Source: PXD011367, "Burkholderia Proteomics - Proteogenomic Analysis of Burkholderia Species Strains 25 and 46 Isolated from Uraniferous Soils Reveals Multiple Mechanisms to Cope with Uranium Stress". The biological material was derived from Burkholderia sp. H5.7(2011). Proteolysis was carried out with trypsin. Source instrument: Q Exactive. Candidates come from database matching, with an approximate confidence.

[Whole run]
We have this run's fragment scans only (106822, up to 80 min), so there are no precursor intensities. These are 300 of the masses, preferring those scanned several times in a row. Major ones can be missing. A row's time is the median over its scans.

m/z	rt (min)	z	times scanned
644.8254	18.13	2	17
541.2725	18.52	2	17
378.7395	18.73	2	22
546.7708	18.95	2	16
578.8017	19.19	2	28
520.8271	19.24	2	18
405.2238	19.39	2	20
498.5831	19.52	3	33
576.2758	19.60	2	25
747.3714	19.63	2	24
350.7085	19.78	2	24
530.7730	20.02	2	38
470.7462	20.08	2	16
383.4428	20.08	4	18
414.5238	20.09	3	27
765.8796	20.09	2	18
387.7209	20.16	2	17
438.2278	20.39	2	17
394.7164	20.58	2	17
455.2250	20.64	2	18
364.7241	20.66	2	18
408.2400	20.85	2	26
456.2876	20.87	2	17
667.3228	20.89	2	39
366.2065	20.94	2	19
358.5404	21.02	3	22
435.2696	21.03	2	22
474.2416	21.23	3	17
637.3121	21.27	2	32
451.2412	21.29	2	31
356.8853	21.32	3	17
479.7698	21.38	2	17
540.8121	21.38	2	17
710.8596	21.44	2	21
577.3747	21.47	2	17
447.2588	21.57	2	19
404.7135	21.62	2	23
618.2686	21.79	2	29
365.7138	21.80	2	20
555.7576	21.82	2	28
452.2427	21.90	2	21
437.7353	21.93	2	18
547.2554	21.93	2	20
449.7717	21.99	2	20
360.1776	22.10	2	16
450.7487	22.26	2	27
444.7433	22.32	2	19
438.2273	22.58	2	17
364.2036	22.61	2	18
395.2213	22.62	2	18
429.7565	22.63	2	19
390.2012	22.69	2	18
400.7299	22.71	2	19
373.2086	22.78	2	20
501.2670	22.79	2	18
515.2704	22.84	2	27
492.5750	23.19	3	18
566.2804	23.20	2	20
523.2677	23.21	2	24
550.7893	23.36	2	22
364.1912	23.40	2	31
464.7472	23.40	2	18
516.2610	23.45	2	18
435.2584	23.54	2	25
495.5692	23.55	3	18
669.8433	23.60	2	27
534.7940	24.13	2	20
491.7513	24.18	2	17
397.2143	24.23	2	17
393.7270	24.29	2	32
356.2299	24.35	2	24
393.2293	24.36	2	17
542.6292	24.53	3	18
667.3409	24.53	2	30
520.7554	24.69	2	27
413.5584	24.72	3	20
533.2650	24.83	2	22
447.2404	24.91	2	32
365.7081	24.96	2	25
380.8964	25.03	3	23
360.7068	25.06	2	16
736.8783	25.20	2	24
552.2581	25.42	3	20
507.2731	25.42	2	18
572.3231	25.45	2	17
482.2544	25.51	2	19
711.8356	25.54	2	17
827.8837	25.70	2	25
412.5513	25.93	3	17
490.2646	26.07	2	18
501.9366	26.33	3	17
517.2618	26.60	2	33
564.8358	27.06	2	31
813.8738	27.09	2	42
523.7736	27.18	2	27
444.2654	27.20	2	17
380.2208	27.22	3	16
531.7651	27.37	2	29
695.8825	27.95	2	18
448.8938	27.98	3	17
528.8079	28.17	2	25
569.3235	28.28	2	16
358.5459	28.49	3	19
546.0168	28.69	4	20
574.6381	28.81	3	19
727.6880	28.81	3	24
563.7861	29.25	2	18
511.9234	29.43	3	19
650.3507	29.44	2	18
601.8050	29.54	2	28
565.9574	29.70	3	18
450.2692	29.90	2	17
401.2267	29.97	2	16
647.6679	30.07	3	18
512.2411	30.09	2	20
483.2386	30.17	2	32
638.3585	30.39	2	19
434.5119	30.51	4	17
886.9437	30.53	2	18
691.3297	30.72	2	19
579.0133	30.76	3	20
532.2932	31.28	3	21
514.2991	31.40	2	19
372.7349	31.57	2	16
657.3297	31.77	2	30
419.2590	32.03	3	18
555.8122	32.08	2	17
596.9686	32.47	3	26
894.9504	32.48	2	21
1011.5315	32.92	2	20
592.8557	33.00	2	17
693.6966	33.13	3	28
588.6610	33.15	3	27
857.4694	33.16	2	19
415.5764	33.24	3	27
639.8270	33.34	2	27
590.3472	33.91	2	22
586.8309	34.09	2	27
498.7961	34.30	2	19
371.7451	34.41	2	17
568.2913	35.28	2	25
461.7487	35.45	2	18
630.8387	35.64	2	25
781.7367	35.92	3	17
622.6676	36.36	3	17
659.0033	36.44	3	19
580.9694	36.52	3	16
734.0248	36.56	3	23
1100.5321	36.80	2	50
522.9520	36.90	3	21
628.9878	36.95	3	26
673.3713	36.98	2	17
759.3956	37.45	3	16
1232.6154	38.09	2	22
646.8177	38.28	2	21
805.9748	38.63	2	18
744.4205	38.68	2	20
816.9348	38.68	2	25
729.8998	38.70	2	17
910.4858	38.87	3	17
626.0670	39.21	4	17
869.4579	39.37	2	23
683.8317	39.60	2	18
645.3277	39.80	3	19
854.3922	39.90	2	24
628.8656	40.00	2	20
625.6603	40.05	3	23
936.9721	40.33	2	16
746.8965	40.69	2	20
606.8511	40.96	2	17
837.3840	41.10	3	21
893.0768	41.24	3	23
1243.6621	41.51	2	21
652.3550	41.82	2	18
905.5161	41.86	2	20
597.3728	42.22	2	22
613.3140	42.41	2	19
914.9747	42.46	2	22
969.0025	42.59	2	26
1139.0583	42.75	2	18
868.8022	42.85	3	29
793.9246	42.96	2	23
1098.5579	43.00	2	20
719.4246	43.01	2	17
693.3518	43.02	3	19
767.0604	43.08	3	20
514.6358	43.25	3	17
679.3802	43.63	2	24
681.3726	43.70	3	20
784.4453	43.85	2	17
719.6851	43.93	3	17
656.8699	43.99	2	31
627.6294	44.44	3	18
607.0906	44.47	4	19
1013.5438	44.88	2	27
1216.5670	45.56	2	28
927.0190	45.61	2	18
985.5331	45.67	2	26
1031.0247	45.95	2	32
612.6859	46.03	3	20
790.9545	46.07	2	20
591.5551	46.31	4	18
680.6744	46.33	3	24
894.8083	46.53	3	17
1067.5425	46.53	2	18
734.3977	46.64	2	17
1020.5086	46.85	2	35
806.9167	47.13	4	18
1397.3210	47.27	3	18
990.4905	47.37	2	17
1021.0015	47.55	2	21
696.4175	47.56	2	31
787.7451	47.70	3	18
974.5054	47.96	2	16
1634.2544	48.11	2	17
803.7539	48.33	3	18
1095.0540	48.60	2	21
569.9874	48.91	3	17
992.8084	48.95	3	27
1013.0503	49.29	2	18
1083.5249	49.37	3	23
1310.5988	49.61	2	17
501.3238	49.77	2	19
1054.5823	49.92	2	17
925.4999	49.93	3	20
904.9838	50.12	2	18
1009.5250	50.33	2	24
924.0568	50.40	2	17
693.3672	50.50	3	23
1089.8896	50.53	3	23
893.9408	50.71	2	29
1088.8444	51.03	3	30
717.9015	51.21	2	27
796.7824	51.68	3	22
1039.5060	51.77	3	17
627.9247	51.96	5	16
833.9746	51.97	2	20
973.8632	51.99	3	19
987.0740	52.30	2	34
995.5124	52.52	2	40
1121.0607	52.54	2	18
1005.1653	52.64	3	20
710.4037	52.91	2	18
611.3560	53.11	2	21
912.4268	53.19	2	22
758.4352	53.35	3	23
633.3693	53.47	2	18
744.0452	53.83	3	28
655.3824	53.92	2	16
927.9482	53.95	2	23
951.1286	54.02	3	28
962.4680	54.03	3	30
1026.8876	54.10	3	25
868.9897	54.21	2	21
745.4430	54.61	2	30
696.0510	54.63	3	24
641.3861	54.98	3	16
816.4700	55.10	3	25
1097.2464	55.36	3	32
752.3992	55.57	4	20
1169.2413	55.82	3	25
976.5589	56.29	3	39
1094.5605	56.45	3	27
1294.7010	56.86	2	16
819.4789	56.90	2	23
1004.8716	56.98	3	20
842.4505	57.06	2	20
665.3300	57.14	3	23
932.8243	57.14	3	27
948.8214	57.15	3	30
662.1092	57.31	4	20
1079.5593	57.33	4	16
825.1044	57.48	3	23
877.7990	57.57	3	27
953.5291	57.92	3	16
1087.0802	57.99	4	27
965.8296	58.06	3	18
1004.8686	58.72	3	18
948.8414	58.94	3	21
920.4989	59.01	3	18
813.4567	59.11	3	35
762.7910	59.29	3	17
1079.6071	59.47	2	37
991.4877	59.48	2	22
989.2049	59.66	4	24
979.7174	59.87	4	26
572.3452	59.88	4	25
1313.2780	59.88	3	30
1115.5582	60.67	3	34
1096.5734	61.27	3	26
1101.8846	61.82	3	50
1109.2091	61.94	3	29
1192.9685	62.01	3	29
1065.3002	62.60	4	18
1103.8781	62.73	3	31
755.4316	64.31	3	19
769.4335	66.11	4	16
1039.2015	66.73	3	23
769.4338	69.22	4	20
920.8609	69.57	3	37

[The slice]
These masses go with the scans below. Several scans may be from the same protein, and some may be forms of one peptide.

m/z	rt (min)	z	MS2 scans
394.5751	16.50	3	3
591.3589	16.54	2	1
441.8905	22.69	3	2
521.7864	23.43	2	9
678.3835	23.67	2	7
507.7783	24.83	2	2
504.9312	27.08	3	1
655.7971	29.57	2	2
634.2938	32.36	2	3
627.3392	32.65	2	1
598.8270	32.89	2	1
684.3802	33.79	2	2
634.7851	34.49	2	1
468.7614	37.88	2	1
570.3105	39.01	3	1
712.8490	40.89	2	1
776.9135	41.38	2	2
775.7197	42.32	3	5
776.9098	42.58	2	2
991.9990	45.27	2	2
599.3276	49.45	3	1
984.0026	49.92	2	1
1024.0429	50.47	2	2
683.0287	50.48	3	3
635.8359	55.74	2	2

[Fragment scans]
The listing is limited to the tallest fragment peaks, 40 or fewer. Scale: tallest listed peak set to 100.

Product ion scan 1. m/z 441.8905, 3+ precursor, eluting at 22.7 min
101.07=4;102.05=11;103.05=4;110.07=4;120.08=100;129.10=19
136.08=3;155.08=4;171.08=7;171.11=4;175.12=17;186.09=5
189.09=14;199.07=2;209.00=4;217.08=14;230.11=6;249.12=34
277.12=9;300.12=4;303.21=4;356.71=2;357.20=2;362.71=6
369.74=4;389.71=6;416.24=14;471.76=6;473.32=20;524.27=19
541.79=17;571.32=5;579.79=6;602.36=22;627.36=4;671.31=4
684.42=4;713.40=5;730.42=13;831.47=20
Fragment matches:
m/z 175.12: y(1)
m/z 303.21: y(2)
m/z 473.32: y(4)
m/z 602.36: y(5)
m/z 730.42: y(6)
m/z 831.47: y(7)
m/z 416.24: y(7)^2+
m/z 524.27: y(9)^2+
m/z 277.12: b(2)
m/z 713.40: y(6)-17
m/z 356.71: y(6)-18^2+
m/z 357.20: y(6)-17^2+
m/z 471.76: y(8)-18^2+
m/z 579.79: y(10)-18^2+
m/z 249.12: a(2)
m/z 171.11: int GL
m/z 189.09: int ES-28
m/z 199.07: int ES-18
m/z 217.08: int ES
m/z 230.11: int TQ
m/z 101.07: imm(Q)
m/z 102.05: imm(E)
m/z 120.08: imm(F)
ID: FESETQEGLKR
Conf.: 99%
Protein: Phosphomannomutase/phosphoglucomutase (C5615_31005, A0A2S8ICK9, Burkholderia cepacia)

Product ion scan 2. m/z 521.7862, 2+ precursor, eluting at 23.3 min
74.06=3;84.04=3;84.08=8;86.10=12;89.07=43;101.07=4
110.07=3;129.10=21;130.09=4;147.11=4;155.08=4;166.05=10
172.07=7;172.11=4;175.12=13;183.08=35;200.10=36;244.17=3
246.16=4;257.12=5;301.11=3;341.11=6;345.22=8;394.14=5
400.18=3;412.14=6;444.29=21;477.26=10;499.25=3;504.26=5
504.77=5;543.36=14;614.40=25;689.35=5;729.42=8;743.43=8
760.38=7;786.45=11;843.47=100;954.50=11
Fragment matches:
m/z 175.12: y(1)
m/z 246.16: y(2)
m/z 345.22: y(3)
m/z 444.29: y(4)
m/z 543.36: y(5)
m/z 614.40: y(6)
m/z 729.42: y(7)
m/z 786.45: y(8)
m/z 843.47: y(9)
m/z 200.10: b(2)
m/z 257.12: b(3)
m/z 954.50: y(10)-17
m/z 477.26: y(10)-18^2+
m/z 183.08: b(2)-17
m/z 412.14: b(5)-17
m/z 172.11: a(2)
m/z 301.11: int GGDA
m/z 84.04: imm(Q-17)
m/z 101.07: imm(Q)
ID: AQGGDAVVVAR
Conf.: 99%
Protein: Phosphomannomutase/phosphoglucomutase (C5615_31005, A0A2S8ICK9, Burkholderia cepacia)

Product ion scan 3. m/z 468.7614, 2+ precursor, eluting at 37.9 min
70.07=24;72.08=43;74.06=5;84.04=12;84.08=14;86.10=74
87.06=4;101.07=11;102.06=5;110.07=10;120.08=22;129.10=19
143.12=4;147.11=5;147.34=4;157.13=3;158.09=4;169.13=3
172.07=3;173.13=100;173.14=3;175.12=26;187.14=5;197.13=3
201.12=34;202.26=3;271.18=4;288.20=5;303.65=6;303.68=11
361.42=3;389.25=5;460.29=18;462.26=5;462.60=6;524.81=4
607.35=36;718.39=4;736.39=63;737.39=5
Fragment matches:
m/z 175.12: y(1)
m/z 288.20: y(2)
m/z 389.25: y(3)
m/z 460.29: y(4)
m/z 607.35: y(5)
m/z 736.39: y(6)
m/z 201.12: b(2)
m/z 158.09: y(1)-17
m/z 271.18: y(2)-17
m/z 718.39: y(6)-18
m/z 173.13: a(2)
m/z 74.06: imm(T)
m/z 84.04: imm(E-18)
m/z 86.10: imm(L/I)
m/z 102.06: imm(E)
m/z 120.08: imm(F)
ID: SLEFATLR
Conf.: 99%
Protein: THUMP domain protein (DM43_2522, A0AA88Z566, Burkholderia cepacia)

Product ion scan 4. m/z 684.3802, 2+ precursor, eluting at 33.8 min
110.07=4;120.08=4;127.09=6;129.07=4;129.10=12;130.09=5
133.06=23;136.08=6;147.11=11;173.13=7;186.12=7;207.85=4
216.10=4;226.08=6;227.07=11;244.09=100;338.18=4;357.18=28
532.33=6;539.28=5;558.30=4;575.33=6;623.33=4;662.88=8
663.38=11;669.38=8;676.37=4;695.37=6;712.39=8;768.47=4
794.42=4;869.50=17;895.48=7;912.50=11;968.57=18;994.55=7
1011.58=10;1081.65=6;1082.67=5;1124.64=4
Fragment matches:
m/z 147.11: y(1)
m/z 575.33: y(4)
m/z 712.39: y(5)
m/z 912.50: y(7)
m/z 1011.58: y(8)
m/z 244.09: b(2)
m/z 357.18: b(3)
m/z 129.10: y(1)-18
m/z 130.09: y(1)-17
m/z 558.30: y(4)-17
m/z 794.42: y(6)-17
m/z 895.48: y(7)-17
m/z 994.55: y(8)-17
m/z 226.08: b(2)-18
m/z 227.07: b(2)-17
m/z 539.28: b(5)-18
m/z 216.10: a(2)
m/z 338.18: int TVH
m/z 110.07: imm(H)
ID: DQIVTVHWAK(+43.01)K
Conf.: 80%
Protein: Uncharacterized protein (WJ33_11575, A0A103QKF4, Burkholderia ubonensis), if the peptide is right

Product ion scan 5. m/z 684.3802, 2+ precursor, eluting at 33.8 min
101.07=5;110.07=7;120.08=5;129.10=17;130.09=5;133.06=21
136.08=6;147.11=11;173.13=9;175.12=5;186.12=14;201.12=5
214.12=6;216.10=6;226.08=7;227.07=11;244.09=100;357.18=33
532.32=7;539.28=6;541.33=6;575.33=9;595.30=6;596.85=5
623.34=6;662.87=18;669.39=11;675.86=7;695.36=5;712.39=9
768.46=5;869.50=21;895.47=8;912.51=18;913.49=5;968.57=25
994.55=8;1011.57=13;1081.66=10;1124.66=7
Fragment matches:
m/z 147.11: y(1)
m/z 575.33: y(4)
m/z 712.39: y(5)
m/z 912.51: y(7)
m/z 1011.57: y(8)
m/z 1124.66: y(9)
m/z 244.09: b(2)
m/z 357.18: b(3)
m/z 129.10: y(1)-18
m/z 130.09: y(1)-17
m/z 695.36: y(5)-17
m/z 895.47: y(7)-17
m/z 994.55: y(8)-17
m/z 226.08: b(2)-18
m/z 227.07: b(2)-17
m/z 539.28: b(5)-18
m/z 216.10: a(2)
m/z 675.86: precursor-17^2+
m/z 173.13: int VT-28
m/z 201.12: int VT
m/z 101.07: imm(Q)
m/z 110.07: imm(H)
ID: DQIVTVHWAK(+43.01)K
Conf.: 80%
Protein: Uncharacterized protein (WJ33_11575, A0A103QKF4, Burkholderia ubonensis), if the peptide is right

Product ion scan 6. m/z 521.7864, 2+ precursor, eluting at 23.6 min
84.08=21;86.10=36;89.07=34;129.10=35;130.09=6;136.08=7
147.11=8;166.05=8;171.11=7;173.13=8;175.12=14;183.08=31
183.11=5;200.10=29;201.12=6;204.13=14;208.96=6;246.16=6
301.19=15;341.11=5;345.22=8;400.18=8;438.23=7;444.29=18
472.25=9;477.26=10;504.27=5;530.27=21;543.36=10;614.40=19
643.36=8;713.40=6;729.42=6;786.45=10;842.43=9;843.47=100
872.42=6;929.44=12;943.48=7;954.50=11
Same precursor as scan 2 and at about the same time. Recurring here: scan 2's y(2), y(3), y(4), y(5), y(6), y(7), y(8) and y(9).
Fragment matches:
m/z 175.12: y(1)
m/z 246.16: y(2)
m/z 345.22: y(3)
m/z 444.29: y(4)
m/z 543.36: y(5)
m/z 614.40: y(6)
m/z 729.42: y(7)
m/z 786.45: y(8)
m/z 843.47: y(9)
m/z 200.10: b(2)
m/z 954.50: y(10)-17
m/z 477.26: y(10)-18^2+
m/z 183.08: b(2)-17
ID: AQGGDAVVVAR
Conf.: 99%
Protein: Phosphomannomutase/phosphoglucomutase (C5615_31005, A0A2S8ICK9, Burkholderia cepacia)
Apparently also in the isolation window: LGGGDIGSNPR/2 at m/z 521.77, with b(2) 171.11, b(5) 400.18, y(5) 530.27, y(6) 643.36, y(9) 872.42, y(10) 929.44

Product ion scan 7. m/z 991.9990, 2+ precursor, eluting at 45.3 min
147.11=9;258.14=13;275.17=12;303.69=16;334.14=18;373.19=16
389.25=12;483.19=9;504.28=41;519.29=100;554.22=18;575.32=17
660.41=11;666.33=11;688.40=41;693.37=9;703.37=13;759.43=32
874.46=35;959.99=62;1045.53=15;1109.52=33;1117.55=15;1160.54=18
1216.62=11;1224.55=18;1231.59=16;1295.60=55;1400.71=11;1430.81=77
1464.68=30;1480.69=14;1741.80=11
Fragment matches:
m/z 147.11: y(1)
m/z 275.17: y(2)
m/z 519.29: y(4)
m/z 666.33: y(5)
m/z 1109.52: y(10)
m/z 1224.55: y(11)
m/z 1295.60: y(12)
m/z 1741.80: y(16)
m/z 389.25: b(3)
m/z 504.28: b(4)
m/z 575.32: b(5)
m/z 688.40: b(6)
m/z 759.43: b(7)
m/z 874.46: b(8)
m/z 1117.55: b(11)
m/z 1216.62: b(12)
m/z 1464.68: b(14)
m/z 258.14: y(2)-17
m/z 703.37: y(6)-64
m/z 1045.53: y(10)-64
m/z 1231.59: y(12)-64
m/z 660.41: a(6)
m/z 959.99: precursor-64^2+
m/z 334.14: int FDA
m/z 373.19: int PFQ
ID: KLFDALADGGEVTM(+15.99)PFQK
Conf.: 99%
Protein: PhnB-like domain-containing protein (WJ68_34710, A0ABD4EA94, Burkholderia ubonensis)

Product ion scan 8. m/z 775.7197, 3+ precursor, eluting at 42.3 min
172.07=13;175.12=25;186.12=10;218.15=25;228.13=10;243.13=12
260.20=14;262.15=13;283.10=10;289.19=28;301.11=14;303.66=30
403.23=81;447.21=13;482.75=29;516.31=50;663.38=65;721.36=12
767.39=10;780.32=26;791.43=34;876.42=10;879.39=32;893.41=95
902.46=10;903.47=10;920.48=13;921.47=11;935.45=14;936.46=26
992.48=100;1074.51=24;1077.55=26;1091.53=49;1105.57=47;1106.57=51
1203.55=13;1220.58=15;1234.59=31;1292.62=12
Fragment matches: none made
ID: no peptide assigned

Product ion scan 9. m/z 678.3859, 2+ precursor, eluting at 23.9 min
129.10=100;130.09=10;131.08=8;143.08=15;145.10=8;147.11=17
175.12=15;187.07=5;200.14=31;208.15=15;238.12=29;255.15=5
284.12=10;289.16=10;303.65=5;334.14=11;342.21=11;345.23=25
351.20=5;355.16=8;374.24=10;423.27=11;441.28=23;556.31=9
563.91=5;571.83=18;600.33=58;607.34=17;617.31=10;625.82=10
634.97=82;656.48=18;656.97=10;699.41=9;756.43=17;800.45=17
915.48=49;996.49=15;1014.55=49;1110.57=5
Fragment matches:
m/z 147.11: y(1)
m/z 374.24: y(4)
m/z 600.33: y(6)
m/z 699.41: y(7)
m/z 800.45: y(8)
m/z 915.48: y(9)
m/z 1014.55: y(10)
m/z 571.83: y(11)^2+
m/z 607.34: y(12)^2+
m/z 143.08: b(2)
m/z 342.21: b(4)
m/z 441.28: b(5)
m/z 556.31: b(6)
m/z 756.43: b(8)
m/z 1110.57: b(12)
m/z 129.10: y(1)-18
m/z 130.09: y(1)-17
m/z 423.27: b(5)-18
m/z 187.07: int EG
m/z 200.14: int AK
m/z 284.12: int PEG
m/z 355.16: int PEGA
ID: AAAKVDTVPEGAVK
Conf.: 99%
Protein: a variant or close relative of Uncharacterized protein (WJ33_11575, A0A103QKF4, Burkholderia ubonensis)

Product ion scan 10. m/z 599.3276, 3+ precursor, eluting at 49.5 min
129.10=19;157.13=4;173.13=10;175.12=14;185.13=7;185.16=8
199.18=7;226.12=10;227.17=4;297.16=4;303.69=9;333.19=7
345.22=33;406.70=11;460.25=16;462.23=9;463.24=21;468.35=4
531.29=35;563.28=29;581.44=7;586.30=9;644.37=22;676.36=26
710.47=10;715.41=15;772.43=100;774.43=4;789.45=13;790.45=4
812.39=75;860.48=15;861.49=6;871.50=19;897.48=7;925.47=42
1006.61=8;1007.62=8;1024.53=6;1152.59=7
Fragment matches:
m/z 175.12: y(1)
m/z 345.22: y(3)
m/z 460.25: y(4)
m/z 531.29: y(5)
m/z 644.37: y(6)
m/z 715.41: y(7)
m/z 772.43: y(8)
m/z 871.50: y(9)
m/z 586.30: b(6)
m/z 812.39: b(8)
m/z 406.70: b(8)^2+
m/z 925.47: b(9)
m/z 463.24: b(9)^2+
m/z 1024.53: b(10)
m/z 1152.59: b(12)
m/z 897.48: a(9)
m/z 157.13: int AL-28
m/z 185.13: int AL
ID: DGRLSGPELVGALADGLR
Conf.: 99%
Protein: Phosphomannomutase/phosphoglucomutase (C5615_31005, A0A2S8ICK9, Burkholderia cepacia)

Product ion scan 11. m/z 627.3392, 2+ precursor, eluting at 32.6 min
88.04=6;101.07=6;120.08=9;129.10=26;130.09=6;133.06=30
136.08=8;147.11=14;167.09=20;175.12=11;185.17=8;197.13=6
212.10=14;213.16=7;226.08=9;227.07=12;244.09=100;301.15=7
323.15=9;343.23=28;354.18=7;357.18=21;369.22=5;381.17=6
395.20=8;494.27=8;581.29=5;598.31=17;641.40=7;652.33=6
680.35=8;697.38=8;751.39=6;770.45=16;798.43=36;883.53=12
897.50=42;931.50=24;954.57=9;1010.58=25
Fragment matches:
m/z 147.11: y(1)
m/z 598.31: y(4)
m/z 697.38: y(5)
m/z 798.43: y(6)
m/z 897.50: y(7)
m/z 1010.58: y(8)
m/z 244.09: b(2)
m/z 357.18: b(3)
m/z 129.10: y(1)-18
m/z 130.09: y(1)-17
m/z 581.29: y(4)-17
m/z 680.35: y(5)-17
m/z 226.08: b(2)-18
m/z 227.07: b(2)-17
m/z 88.04: a(1)
m/z 185.17: int IV-28
m/z 213.16: int IV
m/z 381.17: int H(+57.02)W
m/z 395.20: int TVH(+57.02)
m/z 494.27: int VTVH(+57.02)
m/z 101.07: imm(Q)
ID: DQIVTVH(+57.02)WAK
Conf.: 70%
Protein: Uncharacterized protein (WJ33_11575, A0A103QKF4, Burkholderia ubonensis), if the peptide is right

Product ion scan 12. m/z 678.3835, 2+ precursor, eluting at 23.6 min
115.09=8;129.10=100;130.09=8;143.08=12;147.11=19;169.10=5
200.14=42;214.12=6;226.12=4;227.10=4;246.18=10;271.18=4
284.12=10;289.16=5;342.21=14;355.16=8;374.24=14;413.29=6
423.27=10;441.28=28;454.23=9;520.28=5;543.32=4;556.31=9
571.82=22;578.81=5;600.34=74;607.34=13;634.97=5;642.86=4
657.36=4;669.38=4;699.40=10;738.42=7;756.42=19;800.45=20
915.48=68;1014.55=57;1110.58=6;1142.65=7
The same precursor as scan 9 and at about the same time. Shared peaks include scan 9's y(4), y(6), y(7), y(8), y(9), y(10), y(11)^2+ and y(12)^2+.
Fragment matches:
m/z 147.11: y(1)
m/z 246.18: y(2)
m/z 374.24: y(4)
m/z 600.34: y(6)
m/z 699.40: y(7)
m/z 800.45: y(8)
m/z 915.48: y(9)
m/z 1014.55: y(10)
m/z 1142.65: y(11)
m/z 571.82: y(11)^2+
m/z 607.34: y(12)^2+
m/z 642.86: y(13)^2+
m/z 143.08: b(2)
m/z 214.12: b(3)
m/z 342.21: b(4)
m/z 441.28: b(5)
m/z 556.31: b(6)
m/z 657.36: b(7)
m/z 756.42: b(8)
m/z 520.28: b(11)^2+
m/z 1110.58: b(12)
m/z 129.10: y(1)-18
m/z 130.09: y(1)-17
m/z 423.27: b(5)-18
m/z 738.42: b(8)-18
m/z 115.09: a(2)
m/z 413.29: a(5)
m/z 669.38: precursor-18^2+
m/z 200.14: int AK
m/z 227.10: int PE
m/z 271.18: int AAK
m/z 284.12: int PEG
m/z 355.16: int PEGA
m/z 454.23: int PEGAV
ID: AAAKVDTVPEGAVK
Conf.: 99%
Protein: a variant or close relative of Uncharacterized protein (WJ33_11575, A0A103QKF4, Burkholderia ubonensis)

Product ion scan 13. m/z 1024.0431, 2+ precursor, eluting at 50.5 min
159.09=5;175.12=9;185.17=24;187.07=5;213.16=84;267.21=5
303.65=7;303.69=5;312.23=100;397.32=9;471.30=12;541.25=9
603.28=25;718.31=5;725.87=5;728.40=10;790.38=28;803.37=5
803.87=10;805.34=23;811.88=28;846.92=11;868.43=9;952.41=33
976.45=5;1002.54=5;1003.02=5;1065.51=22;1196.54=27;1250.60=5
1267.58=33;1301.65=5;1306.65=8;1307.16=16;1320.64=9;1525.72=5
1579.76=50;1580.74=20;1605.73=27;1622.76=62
Fragment matches:
m/z 175.12: y(1)
m/z 603.28: y(6)
m/z 718.31: y(7)
m/z 805.34: y(8)
m/z 952.41: y(9)
m/z 1065.51: y(10)
m/z 1196.54: y(11)
m/z 1267.58: y(12)
m/z 1525.72: y(14)
m/z 1622.76: y(15)
m/z 811.88: y(15)^2+
m/z 868.43: y(16)^2+
m/z 213.16: b(2)
m/z 312.23: b(3)
m/z 1605.73: y(15)-17
m/z 803.37: y(15)-17^2+
m/z 185.17: a(2)
m/z 187.07: int DA
ID: LVVIPSK(+43.01)AMLFSDANGGER
Conf.: 90%
Protein: a variant or close relative of Uncharacterized protein (WJ33_11575, A0A103QKF4, Burkholderia ubonensis)

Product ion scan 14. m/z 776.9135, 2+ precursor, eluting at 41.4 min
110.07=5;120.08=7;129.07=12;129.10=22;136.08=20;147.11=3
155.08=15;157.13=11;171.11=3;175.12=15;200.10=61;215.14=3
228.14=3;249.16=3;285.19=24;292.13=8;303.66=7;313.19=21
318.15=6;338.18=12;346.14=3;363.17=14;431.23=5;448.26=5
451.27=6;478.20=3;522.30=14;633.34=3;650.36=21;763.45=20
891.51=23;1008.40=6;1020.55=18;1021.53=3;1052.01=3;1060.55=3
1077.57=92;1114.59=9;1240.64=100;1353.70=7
Fragment matches:
m/z 175.12: y(1)
m/z 338.18: y(2)
m/z 451.27: y(3)
m/z 522.30: y(4)
m/z 650.36: y(5)
m/z 763.45: y(6)
m/z 891.51: y(7)
m/z 1020.55: y(8)
m/z 1077.57: y(9)
m/z 1240.64: y(10)
m/z 129.07: b(2)
m/z 200.10: b(3)
m/z 313.19: b(4)
m/z 633.34: y(5)-17
m/z 1060.55: y(9)-17
m/z 285.19: a(4)
m/z 478.20: int YGEQ
m/z 136.08: imm(Y)
ID: GAAIYGEQIQALYR
Conf.: 99%
Protein: Phosphomannomutase/phosphoglucomutase (C5615_31005, A0A2S8ICK9, Burkholderia cepacia)

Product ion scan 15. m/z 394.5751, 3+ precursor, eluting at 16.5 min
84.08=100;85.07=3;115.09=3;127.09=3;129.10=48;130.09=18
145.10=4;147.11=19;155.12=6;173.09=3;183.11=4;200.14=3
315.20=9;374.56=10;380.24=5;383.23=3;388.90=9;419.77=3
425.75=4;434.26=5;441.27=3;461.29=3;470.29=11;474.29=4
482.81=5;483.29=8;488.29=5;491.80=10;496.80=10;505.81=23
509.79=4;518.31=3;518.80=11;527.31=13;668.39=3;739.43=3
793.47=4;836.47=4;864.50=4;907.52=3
Fragment matches:
m/z 147.11: y(1)
m/z 315.20: y(3)
m/z 483.29: y(5)
m/z 441.27: y(8)^2+
m/z 491.80: y(9)^2+
m/z 527.31: y(10)^2+
m/z 200.14: b(2)
m/z 434.26: b(8)^2+
m/z 518.31: b(10)^2+
m/z 129.10: y(1)-18
m/z 130.09: y(1)-17
m/z 793.47: y(7)-17
m/z 864.50: y(8)-17
m/z 518.80: y(10)-17^2+
m/z 183.11: b(2)-17
m/z 425.75: b(8)-17^2+
m/z 509.79: b(10)-17^2+
m/z 388.90: precursor-17^3+
m/z 84.08: imm(K-17)
ID: KATAK(+43.01)RPAPAK
Conf.: 85%
Protein: Uncharacterized protein (WJ33_11575, A0A103QKF4, Burkholderia ubonensis)

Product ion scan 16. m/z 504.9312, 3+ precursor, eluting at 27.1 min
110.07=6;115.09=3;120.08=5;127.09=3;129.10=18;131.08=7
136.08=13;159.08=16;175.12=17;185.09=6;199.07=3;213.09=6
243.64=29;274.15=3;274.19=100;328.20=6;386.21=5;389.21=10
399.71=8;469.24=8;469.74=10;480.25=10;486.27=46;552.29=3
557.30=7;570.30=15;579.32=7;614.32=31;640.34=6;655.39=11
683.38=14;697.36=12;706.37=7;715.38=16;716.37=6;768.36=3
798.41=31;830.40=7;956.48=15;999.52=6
Fragment matches:
m/z 175.12: y(1)
m/z 274.19: y(2)
m/z 389.21: y(3)
m/z 486.27: y(4)
m/z 243.64: y(4)^2+
m/z 557.30: y(5)
m/z 614.32: y(6)
m/z 715.38: y(7)
m/z 830.40: y(8)
m/z 706.37: y(14)^2+
m/z 159.08: b(2)
m/z 386.21: b(4)
m/z 570.30: b(6)
m/z 683.38: b(7)
m/z 798.41: b(8)
m/z 399.71: b(8)^2+
m/z 956.48: b(10)
m/z 469.24: y(4)-17
m/z 697.36: y(7)-18
m/z 552.29: b(6)-18
m/z 469.74: b(10)-18^2+
m/z 131.08: a(2)
m/z 655.39: a(7)
m/z 185.09: int PS
m/z 213.09: int PD
ID: TGARPSIDTGAPDVR
Conf.: 99%
Protein: THUMP domain protein (DM43_2522, A0AA88Z566, Burkholderia cepacia)

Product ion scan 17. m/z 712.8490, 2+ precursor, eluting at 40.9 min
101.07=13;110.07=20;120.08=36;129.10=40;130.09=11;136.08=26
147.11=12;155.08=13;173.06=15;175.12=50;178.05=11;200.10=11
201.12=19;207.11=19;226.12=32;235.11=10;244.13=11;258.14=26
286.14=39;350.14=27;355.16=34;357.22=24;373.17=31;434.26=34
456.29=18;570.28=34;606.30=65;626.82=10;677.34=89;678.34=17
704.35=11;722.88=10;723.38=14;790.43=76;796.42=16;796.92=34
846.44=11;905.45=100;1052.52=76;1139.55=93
Fragment matches:
m/z 175.12: y(1)
m/z 434.26: y(3)
m/z 606.30: y(5)
m/z 677.34: y(6)
m/z 790.43: y(7)
m/z 905.45: y(8)
m/z 1052.52: y(9)
m/z 1139.55: y(10)
m/z 570.28: y(10)^2+
m/z 626.82: y(11)^2+
m/z 173.06: b(2)
m/z 286.14: b(3)
m/z 373.17: b(4)
m/z 355.16: b(4)-18
m/z 258.14: a(3)
m/z 201.12: int LS
m/z 207.11: int SF-28
m/z 235.11: int SF
m/z 350.14: int SFD
m/z 120.08: imm(F)
ID: DGLSFDLAGDMKR
Conf.: 99%
Protein: Uncharacterized protein (WJ33_11575, A0A103QKF4, Burkholderia ubonensis)

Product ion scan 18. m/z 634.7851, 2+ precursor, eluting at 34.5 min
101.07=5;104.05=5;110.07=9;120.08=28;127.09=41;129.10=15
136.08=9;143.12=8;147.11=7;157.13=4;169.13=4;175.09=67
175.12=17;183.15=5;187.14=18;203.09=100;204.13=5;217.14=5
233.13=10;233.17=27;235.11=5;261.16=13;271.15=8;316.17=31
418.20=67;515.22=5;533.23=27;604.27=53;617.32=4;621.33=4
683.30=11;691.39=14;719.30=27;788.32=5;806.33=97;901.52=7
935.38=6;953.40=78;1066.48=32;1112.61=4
Fragment matches:
m/z 175.12: y(1)
m/z 418.20: y(4)
m/z 533.23: y(5)
m/z 604.27: y(6)
m/z 719.30: y(7)
m/z 806.33: y(8)
m/z 953.40: y(9)
m/z 1066.48: y(10)
m/z 203.09: b(2)
m/z 316.17: b(3)
m/z 515.22: y(5)-18
m/z 788.32: y(8)-18
m/z 935.38: y(9)-18
m/z 175.09: a(2)
m/z 233.17: int LF-28
m/z 235.11: int FS
m/z 261.16: int LF
m/z 104.05: imm(M)
m/z 120.08: imm(F)
ID: AMLFSDAN(+0.98)GGER
Conf.: 99%
Protein: Uncharacterized protein (WJ33_11575, A0A103QKF4, Burkholderia ubonensis)

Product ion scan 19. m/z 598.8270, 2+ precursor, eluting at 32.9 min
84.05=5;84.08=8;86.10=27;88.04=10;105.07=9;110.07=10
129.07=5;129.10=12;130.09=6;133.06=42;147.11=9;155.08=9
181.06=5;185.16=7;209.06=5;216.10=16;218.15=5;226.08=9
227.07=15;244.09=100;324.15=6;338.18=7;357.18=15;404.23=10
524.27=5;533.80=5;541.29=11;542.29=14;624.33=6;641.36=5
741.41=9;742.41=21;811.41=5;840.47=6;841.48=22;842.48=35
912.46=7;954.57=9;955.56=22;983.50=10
Fragment matches:
m/z 147.11: y(1)
m/z 218.15: y(2)
m/z 404.23: y(3)
m/z 541.29: y(4)
m/z 741.41: y(6)
m/z 840.47: y(7)
m/z 244.09: b(2)
m/z 357.18: b(3)
m/z 129.10: y(1)-18
m/z 130.09: y(1)-17
m/z 524.27: y(4)-17
m/z 226.08: b(2)-18
m/z 227.07: b(2)-17
m/z 88.04: a(1)
m/z 216.10: a(2)
m/z 324.15: int HW
m/z 338.18: int TVH
m/z 84.05: imm(Q-17)
m/z 84.08: imm(K-17)
m/z 86.10: imm(L/I)
m/z 110.07: imm(H)
ID: DQIVTVHWAK
Conf.: 99%
Protein: Uncharacterized protein (WJ33_11575, A0A103QKF4, Burkholderia ubonensis)

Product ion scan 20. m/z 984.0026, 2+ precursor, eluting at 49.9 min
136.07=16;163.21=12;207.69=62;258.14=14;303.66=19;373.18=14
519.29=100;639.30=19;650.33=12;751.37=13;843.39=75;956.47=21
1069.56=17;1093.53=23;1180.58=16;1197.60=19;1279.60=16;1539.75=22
Against scan 7, this peptide measures about 15.99 Da lighter. Shared peaks include that scan's y(4). Moved by the same mass: scan 7's y(5) to 650.33, y(10) to 1093.53, y(12) to 1279.60.
Fragment matches:
m/z 519.29: y(4)
m/z 650.33: y(5)
m/z 751.37: y(6)
m/z 1093.53: y(10)
m/z 1279.60: y(12)
m/z 258.14: y(2)-17
ID: KLFDALADGGEVTMPFQK
Conf.: 90%
Protein: PhnB-like domain-containing protein (WJ68_34710, A0ABD4EA94, Burkholderia ubonensis)

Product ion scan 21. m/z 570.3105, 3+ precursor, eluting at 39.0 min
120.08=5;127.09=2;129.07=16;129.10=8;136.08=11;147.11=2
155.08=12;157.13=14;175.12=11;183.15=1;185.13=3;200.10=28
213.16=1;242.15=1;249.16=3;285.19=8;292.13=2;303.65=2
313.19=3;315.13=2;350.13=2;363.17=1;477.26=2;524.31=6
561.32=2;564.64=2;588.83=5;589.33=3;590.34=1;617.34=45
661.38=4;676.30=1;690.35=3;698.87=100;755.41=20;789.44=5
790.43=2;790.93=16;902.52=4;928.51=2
Relative to scan 14, this peptide measures about 156.10 Da heavier. Shared peaks include that scan's b(2), b(3), b(4) and y(1).
Fragment matches:
m/z 175.12: y(1)
m/z 524.31: y(8)^2+
m/z 588.83: y(9)^2+
m/z 617.34: y(10)^2+
m/z 698.87: y(11)^2+
m/z 755.41: y(12)^2+
m/z 790.93: y(13)^2+
m/z 129.07: b(2)
m/z 200.10: b(3)
m/z 313.19: b(4)
m/z 477.26: y(3)-17
m/z 590.34: y(4)-17
m/z 661.38: y(5)-17
m/z 789.44: y(6)-17
m/z 902.52: y(7)-17
m/z 690.35: y(11)-17^2+
m/z 285.19: a(4)
m/z 564.64: precursor-17^3+
m/z 157.13: int AI-28
m/z 185.13: int AI
m/z 242.15: int QI
m/z 315.13: int GEQ
m/z 350.13: int YGE
m/z 136.08: imm(Y)
ID: GAAIYGEQIQALYRR
Conf.: 99%
Protein: Phosphomannomutase/phosphoglucomutase (C5615_31005, A0A2S8ICK9, Burkholderia cepacia)

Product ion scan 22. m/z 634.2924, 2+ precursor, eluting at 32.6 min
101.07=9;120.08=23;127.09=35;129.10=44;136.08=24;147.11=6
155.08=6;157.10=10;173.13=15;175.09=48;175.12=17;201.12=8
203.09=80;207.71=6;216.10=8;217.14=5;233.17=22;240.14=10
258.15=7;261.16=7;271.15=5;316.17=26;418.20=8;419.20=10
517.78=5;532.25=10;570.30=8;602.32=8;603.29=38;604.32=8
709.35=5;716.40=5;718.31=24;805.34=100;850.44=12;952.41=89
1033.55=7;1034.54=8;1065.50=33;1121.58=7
Relative to scan 18, this peptide measures about 0.99 Da lighter. The peaks in common include scan 18's b(2), b(3), y(1) and y(4). Shifted by that mass: that scan's y(5) to 532.25, y(6) to 603.29, y(7) to 718.31, y(8) to 805.34, y(9) to 952.41.
Fragment matches:
m/z 175.12: y(1)
m/z 418.20: y(4)
m/z 532.25: y(5)
m/z 603.29: y(6)
m/z 718.31: y(7)
m/z 805.34: y(8)
m/z 952.41: y(9)
m/z 1065.50: y(10)
m/z 203.09: b(2)
m/z 316.17: b(3)
m/z 175.09: a(2)
m/z 233.17: int LF-28
m/z 261.16: int LF
m/z 120.08: imm(F)
ID: AMLFSDANGGER
Conf.: 99%
Protein: Uncharacterized protein (WJ33_11575, A0A103QKF4, Burkholderia ubonensis)

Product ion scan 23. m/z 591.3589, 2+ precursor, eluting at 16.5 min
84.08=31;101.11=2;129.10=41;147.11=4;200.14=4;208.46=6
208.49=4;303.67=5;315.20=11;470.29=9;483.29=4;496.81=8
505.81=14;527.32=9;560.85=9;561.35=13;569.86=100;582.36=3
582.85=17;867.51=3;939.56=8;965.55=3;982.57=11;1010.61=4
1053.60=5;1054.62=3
The same neutral mass as scan 15, at another charge and at about the same time. Recurring here: that scan's b(2), y(1), y(3), y(5) and y(10)^2+.
Fragment matches:
m/z 147.11: y(1)
m/z 315.20: y(3)
m/z 483.29: y(5)
m/z 982.57: y(9)
m/z 1053.60: y(10)
m/z 527.32: y(10)^2+
m/z 200.14: b(2)
m/z 867.51: b(8)
m/z 129.10: y(1)-18
m/z 965.55: y(9)-17
m/z 101.11: a(1)
m/z 582.36: precursor-18^2+
m/z 582.85: precursor-17^2+
m/z 84.08: imm(K-17)
ID: KATAK(+43.01)RPAPAK
Conf.: 50%
Next best: K(+43.01)ATAKRPAPAK (30%)
The fragments leave the site open.
Protein: Uncharacterized protein (WJ33_11575, A0A103QKF4, Burkholderia ubonensis), if the peptide is right

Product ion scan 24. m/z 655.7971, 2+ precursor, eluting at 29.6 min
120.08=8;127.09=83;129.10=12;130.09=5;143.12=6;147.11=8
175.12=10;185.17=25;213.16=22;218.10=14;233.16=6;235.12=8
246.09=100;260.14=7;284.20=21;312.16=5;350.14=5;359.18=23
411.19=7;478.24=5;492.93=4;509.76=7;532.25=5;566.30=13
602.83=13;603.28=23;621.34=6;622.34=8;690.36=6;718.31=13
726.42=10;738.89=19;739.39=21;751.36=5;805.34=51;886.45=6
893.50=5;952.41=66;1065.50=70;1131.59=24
Relative to scan 22, the neutral mass is about 43.01 Da heavier. The peaks in common include scan 22's y(1), y(5), y(6), y(7), y(8), y(9) and y(10). Shifted by that mass: that scan's b(2) to 246.09, b(3) to 359.18.
Fragment matches:
m/z 175.12: y(1)
m/z 532.25: y(5)
m/z 603.28: y(6)
m/z 718.31: y(7)
m/z 805.34: y(8)
m/z 952.41: y(9)
m/z 1065.50: y(10)
m/z 246.09: b(2)
m/z 359.18: b(3)
m/z 218.10: a(2)
m/z 120.08: imm(F)
ID: (+43.01)-AMLFSDANGGER
Conf.: 80%
Protein: Uncharacterized protein (WJ33_11575, A0A103QKF4, Burkholderia ubonensis), if the peptide is right

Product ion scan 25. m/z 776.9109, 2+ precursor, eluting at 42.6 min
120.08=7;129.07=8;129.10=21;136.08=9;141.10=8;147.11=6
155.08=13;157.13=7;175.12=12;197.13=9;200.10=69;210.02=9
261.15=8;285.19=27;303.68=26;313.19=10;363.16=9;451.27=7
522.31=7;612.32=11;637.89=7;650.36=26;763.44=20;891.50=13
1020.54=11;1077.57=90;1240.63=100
Same precursor as scan 14. The peaks in common include scan 14's y(3), y(4), y(5), y(6), y(7), y(8), y(9) and y(10).
Fragment matches:
m/z 175.12: y(1)
m/z 451.27: y(3)
m/z 522.31: y(4)
m/z 650.36: y(5)
m/z 763.44: y(6)
m/z 891.50: y(7)
m/z 1020.54: y(8)
m/z 1077.57: y(9)
m/z 1240.63: y(10)
m/z 129.07: b(2)
m/z 200.10: b(3)
m/z 313.19: b(4)
m/z 285.19: a(4)
m/z 136.08: imm(Y)
ID: GAAIYGEQIQALYR
Conf.: 99%
Protein: Phosphomannomutase/phosphoglucomutase (C5615_31005, A0A2S8ICK9, Burkholderia cepacia)

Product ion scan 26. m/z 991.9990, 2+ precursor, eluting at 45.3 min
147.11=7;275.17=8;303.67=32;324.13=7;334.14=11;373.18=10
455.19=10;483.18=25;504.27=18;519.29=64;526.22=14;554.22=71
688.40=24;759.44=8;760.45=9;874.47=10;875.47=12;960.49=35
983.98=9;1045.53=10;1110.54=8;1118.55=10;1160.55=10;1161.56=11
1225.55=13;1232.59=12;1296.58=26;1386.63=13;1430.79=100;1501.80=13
Same precursor as scan 7 and at about the same time. Shared peaks include scan 7's b(4), b(6), b(7), b(8), y(1), y(2) and y(4).
Fragment matches:
m/z 147.11: y(1)
m/z 275.17: y(2)
m/z 519.29: y(4)
m/z 504.27: b(4)
m/z 688.40: b(6)
m/z 759.44: b(7)
m/z 874.47: b(8)
m/z 1045.53: y(10)-64
m/z 1160.55: y(11)-64
m/z 334.14: int FDA
m/z 373.18: int PFQ
m/z 1161.56: y(11)-64 iso1
ID: KLFDALADGGEVTM(+15.99)PFQK
Conf.: 90%
Protein: PhnB-like domain-containing protein (WJ68_34710, A0ABD4EA94, Burkholderia ubonensis)

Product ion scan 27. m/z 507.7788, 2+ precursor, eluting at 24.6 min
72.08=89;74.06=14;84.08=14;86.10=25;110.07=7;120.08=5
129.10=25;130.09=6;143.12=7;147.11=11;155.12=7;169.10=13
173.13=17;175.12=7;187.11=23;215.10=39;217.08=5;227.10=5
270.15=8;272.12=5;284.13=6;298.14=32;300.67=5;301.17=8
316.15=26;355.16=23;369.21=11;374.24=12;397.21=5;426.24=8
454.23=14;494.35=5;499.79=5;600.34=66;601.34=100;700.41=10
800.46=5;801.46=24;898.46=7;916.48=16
Against scan 12, the neutral mass is about 341.21 Da lighter. Recurring here: that scan's y(1), y(4), y(6) and y(8). Shifted by that mass: that scan's b(6) to 215.10 (b(2) here), b(7) to 316.15 (b(3) here).
Fragment matches:
m/z 147.11: y(1)
m/z 374.24: y(4)
m/z 600.34: y(6)
m/z 300.67: y(6)^2+
m/z 800.46: y(8)
m/z 215.10: b(2)
m/z 316.15: b(3)
m/z 129.10: y(1)-18
m/z 130.09: y(1)-17
m/z 298.14: b(3)-18
m/z 397.21: b(4)-18
m/z 187.11: a(2)
m/z 217.08: int DT
m/z 227.10: int PE
m/z 284.13: int PEG
m/z 355.16: int PEGA
m/z 454.23: int PEGAV
m/z 72.08: imm(V)
m/z 74.06: imm(T)
m/z 84.08: imm(K-17)
ID: VDTVPEGAVK
Conf.: 99%
Protein: a variant or close relative of Uncharacterized protein (WJ33_11575, A0A103QKF4, Burkholderia ubonensis)

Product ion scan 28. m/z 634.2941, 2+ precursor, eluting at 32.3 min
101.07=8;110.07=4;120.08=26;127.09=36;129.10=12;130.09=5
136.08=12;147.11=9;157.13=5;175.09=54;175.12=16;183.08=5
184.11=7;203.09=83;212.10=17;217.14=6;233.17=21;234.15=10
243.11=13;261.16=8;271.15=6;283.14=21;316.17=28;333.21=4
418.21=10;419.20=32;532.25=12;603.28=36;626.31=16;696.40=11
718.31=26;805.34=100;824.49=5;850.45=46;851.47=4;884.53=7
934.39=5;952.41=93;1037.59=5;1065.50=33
Same precursor as scan 22 and at about the same time. The peaks in common include that scan's y(1), y(4), y(5), y(6), y(7), y(8), y(9) and y(10).
Fragment matches:
m/z 175.12: y(1)
m/z 418.21: y(4)
m/z 532.25: y(5)
m/z 603.28: y(6)
m/z 718.31: y(7)
m/z 805.34: y(8)
m/z 952.41: y(9)
m/z 1065.50: y(10)
m/z 203.09: b(2)
m/z 316.17: b(3)
m/z 175.09: a(2)
m/z 233.17: int LF-28
m/z 243.11: int ANG
m/z 261.16: int LF
m/z 120.08: imm(F)
ID: AMLFSDANGGER
Conf.: 99%
Protein: Uncharacterized protein (WJ33_11575, A0A103QKF4, Burkholderia ubonensis)

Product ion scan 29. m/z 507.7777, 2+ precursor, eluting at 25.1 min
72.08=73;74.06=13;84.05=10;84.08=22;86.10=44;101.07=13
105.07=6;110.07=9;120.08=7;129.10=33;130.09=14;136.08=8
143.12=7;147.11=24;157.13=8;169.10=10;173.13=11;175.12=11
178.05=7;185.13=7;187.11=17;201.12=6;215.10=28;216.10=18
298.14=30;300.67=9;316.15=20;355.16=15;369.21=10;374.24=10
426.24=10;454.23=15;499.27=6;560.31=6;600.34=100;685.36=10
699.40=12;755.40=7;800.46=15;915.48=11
Same precursor as scan 27. Recurring here: scan 27's b(2), b(3), y(1), y(4), y(6), y(6)^2+ and y(8).
Fragment matches:
m/z 147.11: y(1)
m/z 374.24: y(4)
m/z 600.34: y(6)
m/z 300.67: y(6)^2+
m/z 699.40: y(7)
m/z 800.46: y(8)
m/z 915.48: y(9)
m/z 215.10: b(2)
m/z 316.15: b(3)
m/z 129.10: y(1)-18
m/z 130.09: y(1)-17
m/z 298.14: b(3)-18
m/z 187.11: a(2)
m/z 173.13: int TV-28
m/z 201.12: int TV
m/z 355.16: int PEGA
m/z 454.23: int PEGAV
m/z 72.08: imm(V)
m/z 74.06: imm(T)
m/z 84.05: imm(E-18)
m/z 84.08: imm(K-17)
ID: VDTVPEGAVK
Conf.: 99%
Protein: a variant or close relative of Uncharacterized protein (WJ33_11575, A0A103QKF4, Burkholderia ubonensis)

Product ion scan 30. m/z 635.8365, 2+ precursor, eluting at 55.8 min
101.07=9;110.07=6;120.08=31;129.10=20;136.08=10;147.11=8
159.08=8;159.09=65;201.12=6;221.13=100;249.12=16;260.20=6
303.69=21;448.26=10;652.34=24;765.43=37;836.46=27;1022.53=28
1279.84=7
Fragment matches:
m/z 147.11: y(1)
m/z 260.20: y(2)
m/z 448.26: y(4)
m/z 652.34: y(6)
m/z 765.43: y(7)
m/z 836.46: y(8)
m/z 1022.53: y(9)
m/z 249.12: b(2)
m/z 129.10: y(1)-18
m/z 221.13: a(2)
m/z 120.08: imm(F)
m/z 159.09: imm(W)
ID: TFWALGFGMLK
Conf.: 99%
Protein: PhnB-like domain-containing protein (WJ68_34710, A0ABD4EA94, Burkholderia ubonensis)

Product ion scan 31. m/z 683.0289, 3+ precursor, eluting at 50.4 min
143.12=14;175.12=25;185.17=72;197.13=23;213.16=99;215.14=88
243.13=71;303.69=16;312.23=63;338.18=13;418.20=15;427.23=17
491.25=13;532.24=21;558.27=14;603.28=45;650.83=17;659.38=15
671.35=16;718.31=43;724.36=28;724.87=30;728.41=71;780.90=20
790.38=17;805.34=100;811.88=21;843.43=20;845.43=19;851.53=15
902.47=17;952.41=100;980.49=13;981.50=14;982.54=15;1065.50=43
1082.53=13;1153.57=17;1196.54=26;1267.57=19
The same neutral mass as scan 13, in a different charge state and at about the same time. The peaks in common include scan 13's y(6), y(7), y(8), y(9), y(10), y(11), y(12) and y(15)^2+.
Fragment matches:
m/z 175.12: y(1)
m/z 418.20: y(4)
m/z 532.24: y(5)
m/z 603.28: y(6)
m/z 718.31: y(7)
m/z 805.34: y(8)
m/z 952.41: y(9)
m/z 1065.50: y(10)
m/z 1196.54: y(11)
m/z 1267.57: y(12)
m/z 811.88: y(15)^2+
m/z 213.16: b(2)
m/z 312.23: b(3)
m/z 185.17: a(2)
m/z 427.23: int PSK(+43.01)A
m/z 558.27: int PSK(+43.01)AM
m/z 671.35: int PSK(+43.01)AML
ID: LVVIPSK(+43.01)AMLFSDANGGER
Conf.: 90%
Protein: a variant or close relative of Uncharacterized protein (WJ33_11575, A0A103QKF4, Burkholderia ubonensis)

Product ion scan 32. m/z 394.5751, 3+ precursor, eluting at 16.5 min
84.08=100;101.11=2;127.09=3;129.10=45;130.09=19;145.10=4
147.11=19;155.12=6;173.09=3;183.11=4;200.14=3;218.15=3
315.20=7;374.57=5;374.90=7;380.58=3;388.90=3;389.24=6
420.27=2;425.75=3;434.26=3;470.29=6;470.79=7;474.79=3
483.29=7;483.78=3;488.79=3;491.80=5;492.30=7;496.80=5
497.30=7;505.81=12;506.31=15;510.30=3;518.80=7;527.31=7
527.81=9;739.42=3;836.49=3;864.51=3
Same precursor as scan 15 and at about the same time. The peaks in common include scan 15's b(2), b(8)^2+, y(1), y(3), y(5), y(9)^2+ and y(10)^2+.
Fragment matches:
m/z 147.11: y(1)
m/z 218.15: y(2)
m/z 315.20: y(3)
m/z 483.29: y(5)
m/z 491.80: y(9)^2+
m/z 527.31: y(10)^2+
m/z 200.14: b(2)
m/z 434.26: b(8)^2+
m/z 129.10: y(1)-18
m/z 130.09: y(1)-17
m/z 864.51: y(8)-17
m/z 518.80: y(10)-17^2+
m/z 183.11: b(2)-17
m/z 425.75: b(8)-17^2+
m/z 101.11: a(1)
m/z 388.90: precursor-17^3+
m/z 84.08: imm(K-17)
m/z 492.30: y(9)^2+ iso1
ID: KATAK(+43.01)RPAPAK
Conf.: 80%
Protein: Uncharacterized protein (WJ33_11575, A0A103QKF4, Burkholderia ubonensis), if the peptide is right

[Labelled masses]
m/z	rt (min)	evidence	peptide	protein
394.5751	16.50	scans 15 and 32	KATAK(+43.01)RPAPAK	Uncharacterized protein (A0A103QKF4)
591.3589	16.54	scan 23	KATAK(+43.01)RPAPAK (uncertain)	Uncharacterized protein (A0A103QKF4), if the peptide is right
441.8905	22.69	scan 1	FESETQEGLKR	Phosphomannomutase/phosphoglucomutase (A0A2S8ICK9)
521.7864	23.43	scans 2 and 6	AQGGDAVVVAR	Phosphomannomutase/phosphoglucomutase (A0A2S8ICK9)
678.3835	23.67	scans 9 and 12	AAAKVDTVPEGAVK	a variant or close relative of Uncharacterized protein (A0A103QKF4)
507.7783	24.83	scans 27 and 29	VDTVPEGAVK	a variant or close relative of Uncharacterized protein (A0A103QKF4)
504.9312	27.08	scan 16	TGARPSIDTGAPDVR	THUMP domain protein (A0AA88Z566)
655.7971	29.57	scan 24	(+43.01)-AMLFSDANGGER (uncertain)	Uncharacterized protein (A0A103QKF4), if the peptide is right
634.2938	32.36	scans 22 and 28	AMLFSDANGGER	Uncharacterized protein (A0A103QKF4)
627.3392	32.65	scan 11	DQIVTVH(+57.02)WAK (uncertain)	Uncharacterized protein (A0A103QKF4), if the peptide is right
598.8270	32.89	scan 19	DQIVTVHWAK	Uncharacterized protein (A0A103QKF4)
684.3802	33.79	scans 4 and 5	DQIVTVHWAK(+43.01)K (uncertain)	Uncharacterized protein (A0A103QKF4), if the peptide is right
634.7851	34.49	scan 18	AMLFSDAN(+0.98)GGER	Uncharacterized protein (A0A103QKF4)
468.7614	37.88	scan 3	SLEFATLR	THUMP domain protein (A0AA88Z566)
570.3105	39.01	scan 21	GAAIYGEQIQALYRR	Phosphomannomutase/phosphoglucomutase (A0A2S8ICK9)
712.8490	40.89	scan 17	DGLSFDLAGDMKR	Uncharacterized protein (A0A103QKF4)
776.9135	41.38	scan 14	GAAIYGEQIQALYR	Phosphomannomutase/phosphoglucomutase (A0A2S8ICK9)
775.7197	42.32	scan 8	no label	-
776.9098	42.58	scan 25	GAAIYGEQIQALYR	Phosphomannomutase/phosphoglucomutase (A0A2S8ICK9)
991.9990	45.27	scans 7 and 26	KLFDALADGGEVTM(+15.99)PFQK	PhnB-like domain-containing protein (A0ABD4EA94)
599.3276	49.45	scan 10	DGRLSGPELVGALADGLR	Phosphomannomutase/phosphoglucomutase (A0A2S8ICK9)
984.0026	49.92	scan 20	KLFDALADGGEVTMPFQK	PhnB-like domain-containing protein (A0ABD4EA94)
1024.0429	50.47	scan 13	LVVIPSK(+43.01)AMLFSDANGGER	a variant or close relative of Uncharacterized protein (A0A103QKF4)
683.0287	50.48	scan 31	LVVIPSK(+43.01)AMLFSDANGGER	a variant or close relative of Uncharacterized protein (A0A103QKF4)
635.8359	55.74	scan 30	TFWALGFGMLK	PhnB-like domain-containing protein (A0ABD4EA94)

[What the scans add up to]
- Scans 1, 2, 6, 10, 14, 21 and 25: 5 peptides of Phosphomannomutase/phosphoglucomutase (C5615_31005, A0A2S8ICK9, Burkholderia cepacia). These scans cover residues 38-66, 124-138 and 434-444 of its 464 residues.
- Scans 3 and 16: 2 peptides of THUMP domain protein (DM43_2522, A0AA88Z566, Burkholderia cepacia). These scans cover residues 117-124 and 137-151 of its 433 residues.
- Scans 7, 20, 26 and 30: 2 peptides of PhnB-like domain-containing protein (WJ68_34710, A0ABD4EA94, Burkholderia ubonensis). These scans cover residues 96-124 of its 150 residues.
- Scans 9, 12, 13, 15, 17, 18, 19, 22, 27, 28, 29 and 31: 7 peptides of Uncharacterized protein (WJ33_11575, A0A103QKF4, Burkholderia ubonensis) or of its close relatives. Scans 4, 5, 11, 23, 24 and 32 may belong here too.